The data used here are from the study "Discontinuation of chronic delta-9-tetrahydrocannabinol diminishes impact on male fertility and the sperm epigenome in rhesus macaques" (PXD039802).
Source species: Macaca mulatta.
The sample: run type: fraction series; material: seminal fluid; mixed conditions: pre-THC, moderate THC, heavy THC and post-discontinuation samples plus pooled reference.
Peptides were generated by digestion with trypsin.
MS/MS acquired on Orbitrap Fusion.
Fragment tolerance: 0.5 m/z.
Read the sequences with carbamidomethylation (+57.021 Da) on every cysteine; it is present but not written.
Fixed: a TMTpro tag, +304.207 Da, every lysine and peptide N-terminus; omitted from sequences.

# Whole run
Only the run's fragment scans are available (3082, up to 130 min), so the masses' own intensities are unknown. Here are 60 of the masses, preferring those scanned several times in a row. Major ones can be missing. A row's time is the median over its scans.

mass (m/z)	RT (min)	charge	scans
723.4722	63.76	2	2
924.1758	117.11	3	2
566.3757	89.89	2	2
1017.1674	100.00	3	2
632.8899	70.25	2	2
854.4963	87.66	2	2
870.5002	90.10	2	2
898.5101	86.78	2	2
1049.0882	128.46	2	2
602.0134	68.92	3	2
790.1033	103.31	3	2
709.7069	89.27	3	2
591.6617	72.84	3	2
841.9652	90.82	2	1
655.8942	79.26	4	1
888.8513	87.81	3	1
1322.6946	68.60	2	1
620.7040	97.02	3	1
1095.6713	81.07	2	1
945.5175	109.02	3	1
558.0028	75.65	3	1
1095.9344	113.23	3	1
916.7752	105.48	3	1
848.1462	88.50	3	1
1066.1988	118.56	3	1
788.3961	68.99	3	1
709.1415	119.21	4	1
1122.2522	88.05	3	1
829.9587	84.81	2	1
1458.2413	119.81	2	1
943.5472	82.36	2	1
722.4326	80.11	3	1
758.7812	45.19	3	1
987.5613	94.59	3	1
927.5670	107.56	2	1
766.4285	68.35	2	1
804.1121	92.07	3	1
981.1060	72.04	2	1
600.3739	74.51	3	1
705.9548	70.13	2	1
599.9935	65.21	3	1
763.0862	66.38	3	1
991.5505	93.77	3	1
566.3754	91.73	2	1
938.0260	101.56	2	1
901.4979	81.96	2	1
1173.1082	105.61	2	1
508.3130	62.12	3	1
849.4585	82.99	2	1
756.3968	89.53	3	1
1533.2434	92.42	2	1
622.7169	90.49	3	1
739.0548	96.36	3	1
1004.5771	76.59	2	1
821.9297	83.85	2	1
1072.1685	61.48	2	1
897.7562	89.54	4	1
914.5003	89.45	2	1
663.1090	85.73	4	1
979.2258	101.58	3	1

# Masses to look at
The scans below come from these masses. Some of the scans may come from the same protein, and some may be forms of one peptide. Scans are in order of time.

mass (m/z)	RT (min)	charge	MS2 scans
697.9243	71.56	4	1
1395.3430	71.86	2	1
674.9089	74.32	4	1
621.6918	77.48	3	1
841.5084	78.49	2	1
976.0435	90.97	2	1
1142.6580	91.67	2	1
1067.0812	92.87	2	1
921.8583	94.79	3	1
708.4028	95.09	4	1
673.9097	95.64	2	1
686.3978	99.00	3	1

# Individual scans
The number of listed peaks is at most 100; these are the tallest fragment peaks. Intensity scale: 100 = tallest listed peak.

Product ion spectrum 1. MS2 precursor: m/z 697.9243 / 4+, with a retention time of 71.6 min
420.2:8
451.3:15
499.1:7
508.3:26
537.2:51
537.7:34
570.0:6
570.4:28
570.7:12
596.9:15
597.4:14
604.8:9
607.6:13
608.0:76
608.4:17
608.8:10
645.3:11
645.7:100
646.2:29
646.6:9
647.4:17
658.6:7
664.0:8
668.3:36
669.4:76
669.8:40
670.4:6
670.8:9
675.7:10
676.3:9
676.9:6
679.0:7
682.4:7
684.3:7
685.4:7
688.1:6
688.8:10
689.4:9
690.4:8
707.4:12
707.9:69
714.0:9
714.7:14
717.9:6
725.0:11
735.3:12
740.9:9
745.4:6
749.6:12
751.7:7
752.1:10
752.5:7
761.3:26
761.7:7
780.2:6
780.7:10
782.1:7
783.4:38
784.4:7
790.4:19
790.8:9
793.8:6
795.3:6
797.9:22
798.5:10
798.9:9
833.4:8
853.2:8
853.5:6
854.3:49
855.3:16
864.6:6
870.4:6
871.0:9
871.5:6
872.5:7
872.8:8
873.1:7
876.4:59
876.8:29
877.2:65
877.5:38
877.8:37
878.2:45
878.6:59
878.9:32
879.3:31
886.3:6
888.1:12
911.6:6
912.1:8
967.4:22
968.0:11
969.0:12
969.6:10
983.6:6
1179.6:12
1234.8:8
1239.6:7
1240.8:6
ID: DKPLKDVIIADCGK - 0.99
Protein: Peptidyl-prolyl cis-trans isomerase (PPIB, F7HFK5)
Ion assignments: 645.7 = b(9)^3+, 669.4 = b(10)^3+, 707.9 = b(11)^3+, 854.3 = y(5), 783.4 = y(4), 668.3 = y(3), 508.3 = y(2), 967.4 = y(6), 855.3 = y(5) M+1, 451.3 = y(1), 969.0 = y(12)^2+, 1179.6 = y(8), 968.0 = b(9)^2+, 420.2 = b(1), 784.4 = y(4) M+1

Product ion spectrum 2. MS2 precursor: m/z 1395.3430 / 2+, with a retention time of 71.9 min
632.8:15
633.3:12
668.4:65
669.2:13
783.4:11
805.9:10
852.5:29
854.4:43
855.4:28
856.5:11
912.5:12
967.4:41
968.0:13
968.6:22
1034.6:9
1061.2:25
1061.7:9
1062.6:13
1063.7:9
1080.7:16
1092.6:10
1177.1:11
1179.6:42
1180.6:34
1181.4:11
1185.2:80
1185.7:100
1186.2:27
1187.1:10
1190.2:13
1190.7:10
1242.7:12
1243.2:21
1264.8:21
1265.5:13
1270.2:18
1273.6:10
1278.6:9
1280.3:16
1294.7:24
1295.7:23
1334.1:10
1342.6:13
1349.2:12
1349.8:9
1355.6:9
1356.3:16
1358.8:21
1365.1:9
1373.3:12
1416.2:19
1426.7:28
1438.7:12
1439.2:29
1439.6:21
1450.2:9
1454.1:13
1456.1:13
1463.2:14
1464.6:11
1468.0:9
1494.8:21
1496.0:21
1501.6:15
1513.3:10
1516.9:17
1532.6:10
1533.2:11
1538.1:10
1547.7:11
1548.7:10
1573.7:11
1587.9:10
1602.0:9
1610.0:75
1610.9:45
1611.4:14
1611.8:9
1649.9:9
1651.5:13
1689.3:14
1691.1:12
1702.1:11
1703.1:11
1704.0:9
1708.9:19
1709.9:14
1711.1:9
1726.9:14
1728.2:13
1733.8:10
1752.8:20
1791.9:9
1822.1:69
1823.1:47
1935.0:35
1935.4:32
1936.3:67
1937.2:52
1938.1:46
ID: DKPLKDVIIADCGK picked at isotope +1 - 0.99
Protein: Peptidyl-prolyl cis-trans isomerase (PPIB, F7HFK5)
Ion assignments: 1185.7 = y(13)^2+, 1610.0 = b(6), 1822.1 = b(8), 668.4 = y(3), 1823.1 = b(8) M+1, 1610.9 = b(6) M+1, 854.4 = y(5), 1179.6 = y(8), 967.4 = y(6), 1180.6 = y(8) M+1, 1935.4 = b(9), 852.5 = b(2), 855.4 = y(5) M+1, 1294.7 = y(9), 1295.7 = y(9) M+1, 1496.0 = b(5) M+1, 1494.8 = b(5), 1080.7 = y(7), 1726.9 = y(10), 1062.6 = b(4) or y(7)-H2O, 669.2 = y(3) M+1, 1691.1 = b(7)-H2O, 783.4 = y(4)

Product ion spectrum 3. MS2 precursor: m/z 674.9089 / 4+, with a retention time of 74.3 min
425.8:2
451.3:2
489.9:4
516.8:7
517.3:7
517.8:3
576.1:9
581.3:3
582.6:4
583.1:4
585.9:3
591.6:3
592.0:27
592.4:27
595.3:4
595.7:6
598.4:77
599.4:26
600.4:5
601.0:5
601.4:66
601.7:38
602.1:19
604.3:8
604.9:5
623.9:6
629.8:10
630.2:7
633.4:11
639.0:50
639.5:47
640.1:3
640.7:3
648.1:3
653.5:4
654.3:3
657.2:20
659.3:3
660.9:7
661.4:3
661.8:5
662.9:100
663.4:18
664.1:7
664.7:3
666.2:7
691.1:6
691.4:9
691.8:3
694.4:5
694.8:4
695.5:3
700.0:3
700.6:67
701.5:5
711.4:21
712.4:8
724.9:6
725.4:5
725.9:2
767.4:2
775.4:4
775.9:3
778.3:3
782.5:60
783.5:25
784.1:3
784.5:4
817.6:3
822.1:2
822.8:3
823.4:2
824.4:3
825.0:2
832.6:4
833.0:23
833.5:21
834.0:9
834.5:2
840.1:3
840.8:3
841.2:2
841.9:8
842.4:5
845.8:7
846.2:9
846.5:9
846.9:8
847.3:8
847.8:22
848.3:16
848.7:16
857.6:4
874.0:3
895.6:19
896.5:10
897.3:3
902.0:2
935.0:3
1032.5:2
ID: KIQTQLQTDHLAIPVINR - 0.99
Protein: Aminopeptidase (ANPEP, F6VKN1)
Ion assignments: 662.9 = b(12)^3+, 598.4 = y(5), 700.6 = b(13)^3+, 601.4 = b(10)^3+, 782.5 = y(7), 639.0 = b(11)^3+, 599.4 = y(5) M+1, 783.5 = y(7) M+1, 833.0 = b(9)^2+, 711.4 = y(6), 895.6 = y(8), 896.5 = y(8) M+1, 712.4 = y(6) M+1

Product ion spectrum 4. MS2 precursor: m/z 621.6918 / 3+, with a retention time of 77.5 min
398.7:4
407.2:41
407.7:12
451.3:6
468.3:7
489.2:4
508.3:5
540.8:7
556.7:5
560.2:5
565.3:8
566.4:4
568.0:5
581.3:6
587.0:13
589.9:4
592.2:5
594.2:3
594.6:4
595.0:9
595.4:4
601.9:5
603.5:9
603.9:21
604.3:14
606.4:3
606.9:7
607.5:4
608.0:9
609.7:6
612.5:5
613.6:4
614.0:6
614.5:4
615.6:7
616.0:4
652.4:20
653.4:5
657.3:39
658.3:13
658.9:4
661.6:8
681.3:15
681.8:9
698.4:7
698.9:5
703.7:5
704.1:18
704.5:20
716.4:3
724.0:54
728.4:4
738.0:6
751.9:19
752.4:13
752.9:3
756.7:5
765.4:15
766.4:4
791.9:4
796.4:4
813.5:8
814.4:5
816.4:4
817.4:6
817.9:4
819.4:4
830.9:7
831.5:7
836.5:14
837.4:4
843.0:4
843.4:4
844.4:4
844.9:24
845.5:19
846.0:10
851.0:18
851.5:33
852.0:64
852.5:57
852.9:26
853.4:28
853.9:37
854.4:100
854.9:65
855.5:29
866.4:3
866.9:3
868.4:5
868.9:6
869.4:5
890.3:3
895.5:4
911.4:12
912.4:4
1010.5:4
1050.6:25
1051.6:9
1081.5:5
ID: YLALAVDRPAGAWR - 0.99
Protein: Muellerian-inhibiting factor (AMH, A0A5F8A0I7)
Ion assignments: 407.2 = y(7)^2+, 657.3 = y(6), 1050.6 = b(7), 844.9 = b(13)^2+, 603.9 = b(8)^2+, 652.4 = b(3) or b(9)^2+, 751.9 = b(12)^2+, 765.4 = b(4), 836.5 = b(5), 658.3 = y(6) M+1, 911.4 = y(8)-NH3, 1051.6 = b(7) M+1, 595.0 = b(8)-H2O^2+, 813.5 = y(7), 581.3 = b(2), 814.4 = y(7) M+1, 560.2 = y(5), 837.4 = b(5) M+1, 766.4 = b(4) M+1, 489.2 = y(4), 912.4 = y(8)-NH3 M+1

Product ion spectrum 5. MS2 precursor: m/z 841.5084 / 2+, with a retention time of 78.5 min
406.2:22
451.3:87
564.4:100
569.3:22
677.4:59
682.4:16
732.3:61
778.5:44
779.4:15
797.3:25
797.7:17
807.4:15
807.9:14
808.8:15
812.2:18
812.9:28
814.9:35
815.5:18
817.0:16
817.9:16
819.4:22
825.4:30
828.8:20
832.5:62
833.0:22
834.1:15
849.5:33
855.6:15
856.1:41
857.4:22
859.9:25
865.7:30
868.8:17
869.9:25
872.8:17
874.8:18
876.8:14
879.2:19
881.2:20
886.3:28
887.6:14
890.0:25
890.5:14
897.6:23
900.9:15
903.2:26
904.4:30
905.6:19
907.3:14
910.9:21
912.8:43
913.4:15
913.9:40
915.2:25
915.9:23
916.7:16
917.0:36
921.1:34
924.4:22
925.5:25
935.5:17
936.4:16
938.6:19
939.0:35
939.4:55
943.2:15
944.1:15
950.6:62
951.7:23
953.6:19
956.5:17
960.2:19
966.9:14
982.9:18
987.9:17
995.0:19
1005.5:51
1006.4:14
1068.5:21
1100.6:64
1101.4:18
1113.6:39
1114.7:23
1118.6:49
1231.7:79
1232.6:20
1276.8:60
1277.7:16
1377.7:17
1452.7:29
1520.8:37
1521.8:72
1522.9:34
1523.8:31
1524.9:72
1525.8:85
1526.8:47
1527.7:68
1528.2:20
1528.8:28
ID: TYYTATLLK - 0.99
Protein: Uncharacterized protein (A0A5F7ZX84)
Ion assignments: 564.4 = y(2), 451.3 = y(1), 1231.7 = b(8), 1100.6 = b(7)-H2O, 832.5 = precursor-H2O^2+, 950.6 = y(6), 732.3 = b(3), 1276.8 = y(8), 677.4 = y(3), 1005.5 = b(6), 1118.6 = b(7), 778.5 = y(4), 1113.6 = y(7), 849.5 = y(5), 904.4 = b(5), 1114.7 = y(7) M+1, 951.7 = y(6) M+1, 406.2 = b(1), 569.3 = b(2), 1232.6 = b(8) M+1, 905.6 = b(5) M+1, 1101.4 = b(7)-H2O M+1, 1277.7 = y(8) M+1, 779.4 = y(4) M+1, 1006.4 = b(6) M+1

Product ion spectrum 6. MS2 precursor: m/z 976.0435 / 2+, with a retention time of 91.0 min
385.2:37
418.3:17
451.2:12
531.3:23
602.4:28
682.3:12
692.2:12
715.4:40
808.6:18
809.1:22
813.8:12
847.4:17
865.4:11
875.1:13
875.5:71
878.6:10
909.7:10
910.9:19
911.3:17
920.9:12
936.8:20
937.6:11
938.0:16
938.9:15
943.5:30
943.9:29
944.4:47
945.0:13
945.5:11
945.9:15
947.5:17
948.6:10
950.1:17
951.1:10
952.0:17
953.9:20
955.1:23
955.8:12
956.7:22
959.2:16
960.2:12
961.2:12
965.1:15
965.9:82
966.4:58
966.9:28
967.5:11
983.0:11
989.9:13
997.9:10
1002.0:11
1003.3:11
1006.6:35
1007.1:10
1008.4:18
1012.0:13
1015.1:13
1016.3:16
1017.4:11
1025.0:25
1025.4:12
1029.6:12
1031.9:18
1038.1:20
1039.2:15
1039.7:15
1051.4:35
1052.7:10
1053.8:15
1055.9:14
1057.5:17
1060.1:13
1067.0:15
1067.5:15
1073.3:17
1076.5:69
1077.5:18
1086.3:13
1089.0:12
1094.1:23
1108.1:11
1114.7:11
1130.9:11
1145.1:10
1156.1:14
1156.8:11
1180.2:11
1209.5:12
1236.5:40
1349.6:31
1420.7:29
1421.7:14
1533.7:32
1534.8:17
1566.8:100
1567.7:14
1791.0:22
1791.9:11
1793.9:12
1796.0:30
ID: LLALCPGGPGGPGDPLR - 0.95
Protein: Muellerian-inhibiting factor (AMH, A0A5F8A0I7)
Ion assignments: 1566.8 = b(14), 875.5 = b(5), 1076.5 = y(12), 715.4 = b(4), 1236.5 = y(13), 385.2 = y(3), 1533.7 = y(16), 1349.6 = y(14), 1420.7 = y(15), 602.4 = b(3), 531.3 = b(2), 1077.5 = y(12) M+1, 418.3 = b(1), 1534.8 = y(16) M+1, 1421.7 = y(15) M+1, 1567.7 = b(14) M+1, 1029.6 = b(7), 865.4 = y(9)

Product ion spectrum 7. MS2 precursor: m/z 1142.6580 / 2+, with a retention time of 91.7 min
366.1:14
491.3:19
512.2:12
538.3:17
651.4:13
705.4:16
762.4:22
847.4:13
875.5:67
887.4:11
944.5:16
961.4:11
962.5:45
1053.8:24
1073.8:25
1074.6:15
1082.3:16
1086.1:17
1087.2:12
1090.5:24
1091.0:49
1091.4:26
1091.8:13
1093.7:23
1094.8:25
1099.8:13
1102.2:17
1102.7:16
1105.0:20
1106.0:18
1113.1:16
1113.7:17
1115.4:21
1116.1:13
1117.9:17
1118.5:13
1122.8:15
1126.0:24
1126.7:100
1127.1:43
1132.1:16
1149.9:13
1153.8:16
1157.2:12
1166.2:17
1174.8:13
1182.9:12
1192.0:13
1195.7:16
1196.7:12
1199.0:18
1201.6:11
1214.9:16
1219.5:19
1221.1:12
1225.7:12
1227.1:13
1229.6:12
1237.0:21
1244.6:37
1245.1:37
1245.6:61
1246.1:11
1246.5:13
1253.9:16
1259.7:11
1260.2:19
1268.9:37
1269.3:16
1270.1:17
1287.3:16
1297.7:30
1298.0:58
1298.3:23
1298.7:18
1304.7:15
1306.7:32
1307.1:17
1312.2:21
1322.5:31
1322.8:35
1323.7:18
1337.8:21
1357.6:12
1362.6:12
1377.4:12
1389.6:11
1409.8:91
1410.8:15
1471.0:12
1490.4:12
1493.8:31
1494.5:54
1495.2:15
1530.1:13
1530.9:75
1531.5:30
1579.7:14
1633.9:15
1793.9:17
ID: ADLTGISPSPNLYLSK - 0.90
Protein: Serpin B12 (SERPINB12, F7EW13)
Ion assignments: 1409.8 = y(10), 875.5 = b(6), 962.5 = b(7), 1322.8 = y(9), 762.4 = b(5), 491.3 = b(2), 1323.7 = y(9) M+1, 1793.9 = y(14), 538.3 = y(2), 944.5 = b(7)-H2O, 705.4 = b(4), 1410.8 = y(10) M+1, 1304.7 = y(9)-H2O, 1633.9 = b(13), 1579.7 = y(12), 651.4 = y(3), 847.4 = a(6), 1225.7 = y(8) or b(10)-H2O, 1357.6 = b(11)

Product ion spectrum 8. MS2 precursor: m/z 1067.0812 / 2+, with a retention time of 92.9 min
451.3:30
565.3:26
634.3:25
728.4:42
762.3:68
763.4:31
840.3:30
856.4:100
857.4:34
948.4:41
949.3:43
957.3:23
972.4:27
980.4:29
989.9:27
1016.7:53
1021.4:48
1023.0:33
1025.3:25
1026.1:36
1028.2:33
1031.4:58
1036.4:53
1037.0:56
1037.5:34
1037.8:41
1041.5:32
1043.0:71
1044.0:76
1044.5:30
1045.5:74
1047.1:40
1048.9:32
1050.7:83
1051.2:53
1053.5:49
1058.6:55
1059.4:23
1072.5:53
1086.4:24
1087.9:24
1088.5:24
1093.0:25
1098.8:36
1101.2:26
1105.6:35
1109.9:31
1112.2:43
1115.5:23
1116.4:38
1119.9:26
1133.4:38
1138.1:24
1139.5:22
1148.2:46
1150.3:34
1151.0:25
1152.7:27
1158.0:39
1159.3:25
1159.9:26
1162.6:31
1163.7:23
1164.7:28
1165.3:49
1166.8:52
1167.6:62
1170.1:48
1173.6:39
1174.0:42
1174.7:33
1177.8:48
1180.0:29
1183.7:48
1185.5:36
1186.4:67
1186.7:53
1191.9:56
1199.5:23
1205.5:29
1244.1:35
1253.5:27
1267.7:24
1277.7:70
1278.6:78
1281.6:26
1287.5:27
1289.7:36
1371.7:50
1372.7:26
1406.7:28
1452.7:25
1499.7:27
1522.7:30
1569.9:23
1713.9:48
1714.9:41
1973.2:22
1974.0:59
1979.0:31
ID: DTLQWITDQYNK - 0.99
Protein: Cystatin-11 (EGK_02728, A0A8J8XBF5)
Ion assignments: 856.4 = y(4), 1277.7 = b(8), 762.3 = b(4), 1072.5 = y(6), 1371.7 = y(8), 1713.9 = y(11), 728.4 = y(3), 948.4 = b(5), 1714.9 = y(11) M+1, 1185.5 = y(7), 857.4 = y(4) M+1, 763.4 = b(4) M+1, 1162.6 = b(7), 1044.5 = b(6)-NH3, 451.3 = y(1), 1499.7 = y(9), 1372.7 = y(8) M+1, 565.3 = y(2), 634.3 = b(3), 1163.7 = b(7) M+1

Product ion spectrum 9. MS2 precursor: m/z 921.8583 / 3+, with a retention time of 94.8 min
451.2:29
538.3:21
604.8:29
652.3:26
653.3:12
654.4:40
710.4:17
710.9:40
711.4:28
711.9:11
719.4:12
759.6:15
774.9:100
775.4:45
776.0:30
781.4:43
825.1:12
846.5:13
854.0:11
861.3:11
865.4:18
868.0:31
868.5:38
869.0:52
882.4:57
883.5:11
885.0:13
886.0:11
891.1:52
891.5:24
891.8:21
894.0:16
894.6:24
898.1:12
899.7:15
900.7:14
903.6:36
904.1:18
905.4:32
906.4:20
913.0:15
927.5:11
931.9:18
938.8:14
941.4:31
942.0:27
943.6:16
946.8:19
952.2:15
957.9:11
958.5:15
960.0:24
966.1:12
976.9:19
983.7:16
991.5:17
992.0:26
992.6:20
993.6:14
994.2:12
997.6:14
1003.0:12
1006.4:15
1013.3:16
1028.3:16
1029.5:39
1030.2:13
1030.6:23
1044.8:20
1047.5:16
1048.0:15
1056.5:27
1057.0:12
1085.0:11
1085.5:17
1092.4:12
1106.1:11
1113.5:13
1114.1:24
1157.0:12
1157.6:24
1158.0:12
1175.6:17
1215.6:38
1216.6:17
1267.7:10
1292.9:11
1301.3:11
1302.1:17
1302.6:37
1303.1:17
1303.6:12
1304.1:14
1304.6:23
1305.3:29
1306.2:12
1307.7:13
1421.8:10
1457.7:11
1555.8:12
ID: ENKEVVLQWFTENSK - 0.99
Protein: Aminopeptidase (ANPEP, F6VKN1)
Ion assignments: 774.9 = b(8)^2+, 882.4 = y(5), 781.4 = y(4), 710.9 = b(7)^2+, 654.4 = b(6)^2+, 1029.5 = y(6), 868.5 = b(9)^2+, 1215.6 = y(7), 941.4 = b(10)^2+, 604.8 = b(5)^2+, 451.2 = y(1), 1056.5 = b(12)^2+, 992.0 = b(11)^2+, 652.3 = y(3), 1114.1 = b(13)^2+, 538.3 = y(2), 865.4 = y(5)-NH3, 1216.6 = y(7) M+1, 1307.7 = b(6), 1555.8 = y(10), 653.3 = y(3) M+1, 883.5 = y(5) M+1

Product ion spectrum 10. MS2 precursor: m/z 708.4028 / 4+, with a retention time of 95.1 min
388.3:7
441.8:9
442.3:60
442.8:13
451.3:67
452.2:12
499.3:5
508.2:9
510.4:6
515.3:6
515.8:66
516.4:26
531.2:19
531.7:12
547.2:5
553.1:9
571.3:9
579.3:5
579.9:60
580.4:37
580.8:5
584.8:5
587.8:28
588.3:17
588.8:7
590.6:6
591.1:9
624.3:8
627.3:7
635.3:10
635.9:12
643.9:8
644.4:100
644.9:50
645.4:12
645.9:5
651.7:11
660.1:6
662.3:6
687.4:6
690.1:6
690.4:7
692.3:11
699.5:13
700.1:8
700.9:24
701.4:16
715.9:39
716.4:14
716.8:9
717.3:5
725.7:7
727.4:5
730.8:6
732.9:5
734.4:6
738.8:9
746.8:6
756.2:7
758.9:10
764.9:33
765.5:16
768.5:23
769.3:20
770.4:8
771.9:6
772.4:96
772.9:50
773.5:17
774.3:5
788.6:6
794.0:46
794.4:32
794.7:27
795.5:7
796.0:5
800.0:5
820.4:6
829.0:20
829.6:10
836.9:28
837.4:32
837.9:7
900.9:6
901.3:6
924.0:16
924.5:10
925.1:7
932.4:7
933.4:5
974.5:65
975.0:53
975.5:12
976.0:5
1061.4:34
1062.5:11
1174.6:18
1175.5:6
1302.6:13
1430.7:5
ID: FSTEYELQQLEQFKK - 0.99
Protein: Aminopeptidase (ANPEP, F6VKN1)
Ion assignments: 644.4 = y(5)^2+, 772.4 = b(10)^2+, 451.3 = y(1), 515.8 = y(3)^2+, 974.5 = b(13)^2+, 442.3 = y(2)^2+, 579.9 = y(4)^2+, 794.0 = y(14)^3+, 715.9 = b(9)^2+, 1061.4 = b(6), 764.9 = y(7)^2+ or y(13)^3+, 837.4 = b(11)^2+, 587.8 = b(7)^2+, 700.9 = y(6)^2+, 829.0 = y(8)^2+, 1174.6 = b(7), 1302.6 = b(8), 651.7 = b(8)^2+, 1062.5 = b(6) M+1, 553.1 = y(8)^3+, 932.4 = b(5), 900.9 = b(12)^2+, 1175.5 = b(7) M+1, 1430.7 = b(9)

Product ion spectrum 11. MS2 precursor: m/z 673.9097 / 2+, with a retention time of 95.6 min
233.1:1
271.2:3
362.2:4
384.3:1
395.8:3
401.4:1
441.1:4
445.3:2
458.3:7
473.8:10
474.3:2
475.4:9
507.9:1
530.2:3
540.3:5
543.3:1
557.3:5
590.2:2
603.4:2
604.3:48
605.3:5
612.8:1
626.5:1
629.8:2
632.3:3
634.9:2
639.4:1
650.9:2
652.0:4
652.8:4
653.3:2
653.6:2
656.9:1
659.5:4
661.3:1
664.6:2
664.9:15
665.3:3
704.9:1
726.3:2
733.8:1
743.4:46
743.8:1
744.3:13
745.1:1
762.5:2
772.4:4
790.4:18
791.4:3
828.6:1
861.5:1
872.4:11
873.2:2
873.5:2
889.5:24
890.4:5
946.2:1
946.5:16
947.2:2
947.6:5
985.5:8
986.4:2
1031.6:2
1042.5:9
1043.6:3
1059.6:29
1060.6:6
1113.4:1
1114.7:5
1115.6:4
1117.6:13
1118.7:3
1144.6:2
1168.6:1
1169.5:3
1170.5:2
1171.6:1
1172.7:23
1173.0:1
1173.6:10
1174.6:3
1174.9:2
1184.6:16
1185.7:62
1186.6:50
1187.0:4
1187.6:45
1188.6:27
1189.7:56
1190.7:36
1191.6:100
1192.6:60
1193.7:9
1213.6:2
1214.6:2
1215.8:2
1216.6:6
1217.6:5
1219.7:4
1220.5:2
ID: GLEWVGLIR - 0.99
Protein: IGHV3-13*01 (IGHV3-13, A0AA48SFI7)
Ion assignments: 604.3 = b(3), 743.4 = y(6), 1059.6 = b(7), 889.5 = b(5), 1172.7 = b(8), 790.4 = b(4), 946.5 = b(6), 664.9 = precursor-H2O^2+, 872.4 = y(7), 475.4 = b(2), 1042.5 = b(7)-NH3, 985.5 = y(8), 458.3 = y(4), 1060.6 = b(7) M+1, 557.3 = y(5), 605.3 = b(3) M+1, 890.4 = b(5) M+1, 540.3 = y(5)-NH3, 362.2 = b(1), 772.4 = b(4)-H2O, 791.4 = b(4) M+1, 271.2 = y(2)-NH3, 1043.6 = b(7)-NH3 M+1, 986.4 = y(8) M+1

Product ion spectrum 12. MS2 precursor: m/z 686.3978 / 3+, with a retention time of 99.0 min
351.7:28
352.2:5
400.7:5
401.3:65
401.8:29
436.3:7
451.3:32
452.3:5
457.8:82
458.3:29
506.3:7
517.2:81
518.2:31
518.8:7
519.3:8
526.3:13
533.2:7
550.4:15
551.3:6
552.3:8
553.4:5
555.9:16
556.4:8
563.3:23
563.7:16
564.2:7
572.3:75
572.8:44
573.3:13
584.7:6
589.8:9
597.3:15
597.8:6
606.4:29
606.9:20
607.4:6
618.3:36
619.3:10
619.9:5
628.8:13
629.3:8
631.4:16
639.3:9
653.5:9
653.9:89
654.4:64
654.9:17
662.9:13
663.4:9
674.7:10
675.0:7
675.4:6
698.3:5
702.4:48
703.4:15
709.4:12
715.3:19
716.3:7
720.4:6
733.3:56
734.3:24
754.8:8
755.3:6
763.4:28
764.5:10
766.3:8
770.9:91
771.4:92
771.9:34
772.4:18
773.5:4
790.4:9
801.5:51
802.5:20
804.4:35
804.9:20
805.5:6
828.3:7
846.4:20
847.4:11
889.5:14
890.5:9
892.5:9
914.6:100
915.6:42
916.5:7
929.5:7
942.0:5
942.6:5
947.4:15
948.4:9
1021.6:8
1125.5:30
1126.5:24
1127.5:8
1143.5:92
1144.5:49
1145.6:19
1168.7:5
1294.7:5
ID: AAAIAVLPVTLDTPMNR - 0.99
Protein: Dihydropteridine reductase (QDPR, F7DW08)
Ion assignments: 914.6 = b(7), 1143.5 = y(10), 771.4 = b(13)^2+, 653.9 = b(11)-H2O^2+, 517.2 = y(4), 572.3 = y(10)^2+, 733.3 = y(6), 801.5 = b(6), 1144.5 = y(10) M+1, 702.4 = b(5), 915.6 = b(7) M+1, 618.3 = y(5), 1125.5 = y(10)-H2O, 606.4 = b(10)^2+, 1126.5 = y(10)-H2O M+1, 734.3 = y(6) M+1, 846.4 = y(7), 802.5 = b(6) M+1, 715.3 = y(6)-H2O, 631.4 = b(4), 555.9 = b(9)^2+, 703.4 = b(5) M+1, 947.4 = y(8), 597.3 = b(10)-H2O^2+, 628.8 = y(11)^2+, 662.9 = b(11)^2+, 847.4 = y(7) M+1, 619.3 = y(5) M+1, 948.4 = y(8) M+1, 506.3 = b(8)^2+, 828.3 = y(7)-H2O, 720.4 = b(12)^2+, 619.9 = y(11)-H2O^2+, 942.0 = b(16)^2+

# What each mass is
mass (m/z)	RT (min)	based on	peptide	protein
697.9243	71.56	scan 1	DKPLKDVIIADCGK	PPIB
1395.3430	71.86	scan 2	DKPLKDVIIADCGK picked at isotope +1	PPIB
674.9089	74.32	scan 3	KIQTQLQTDHLAIPVINR	ANPEP
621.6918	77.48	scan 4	YLALAVDRPAGAWR	AMH
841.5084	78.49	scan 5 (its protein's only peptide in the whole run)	TYYTATLLK	Uncharacterized protein (A0A5F7ZX84) (rests on one peptide)
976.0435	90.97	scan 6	LLALCPGGPGGPGDPLR	AMH
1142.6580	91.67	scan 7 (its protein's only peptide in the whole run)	ADLTGISPSPNLYLSK	SERPINB12 (rests on one peptide)
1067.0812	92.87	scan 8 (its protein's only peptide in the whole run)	DTLQWITDQYNK	Cystatin-11 (A0A8J8XBF5) (rests on one peptide)
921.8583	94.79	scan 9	ENKEVVLQWFTENSK	ANPEP
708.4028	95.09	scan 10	FSTEYELQQLEQFKK	ANPEP
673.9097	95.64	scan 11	GLEWVGLIR	IGHV3-13
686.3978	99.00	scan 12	AAAIAVLPVTLDTPMNR	QDPR

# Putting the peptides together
- Scans 3, 9 and 10: 3 peptides of Aminopeptidase (ANPEP, F6VKN1). These scans cover residues 640-657, 908-922 and 952-966 of its 966 residues.
- Scans 4 and 6: 2 peptides of Muellerian-inhibiting factor (AMH, A0A5F8A0I7). These scans cover residues 197-210 and 408-424 of its 561 residues.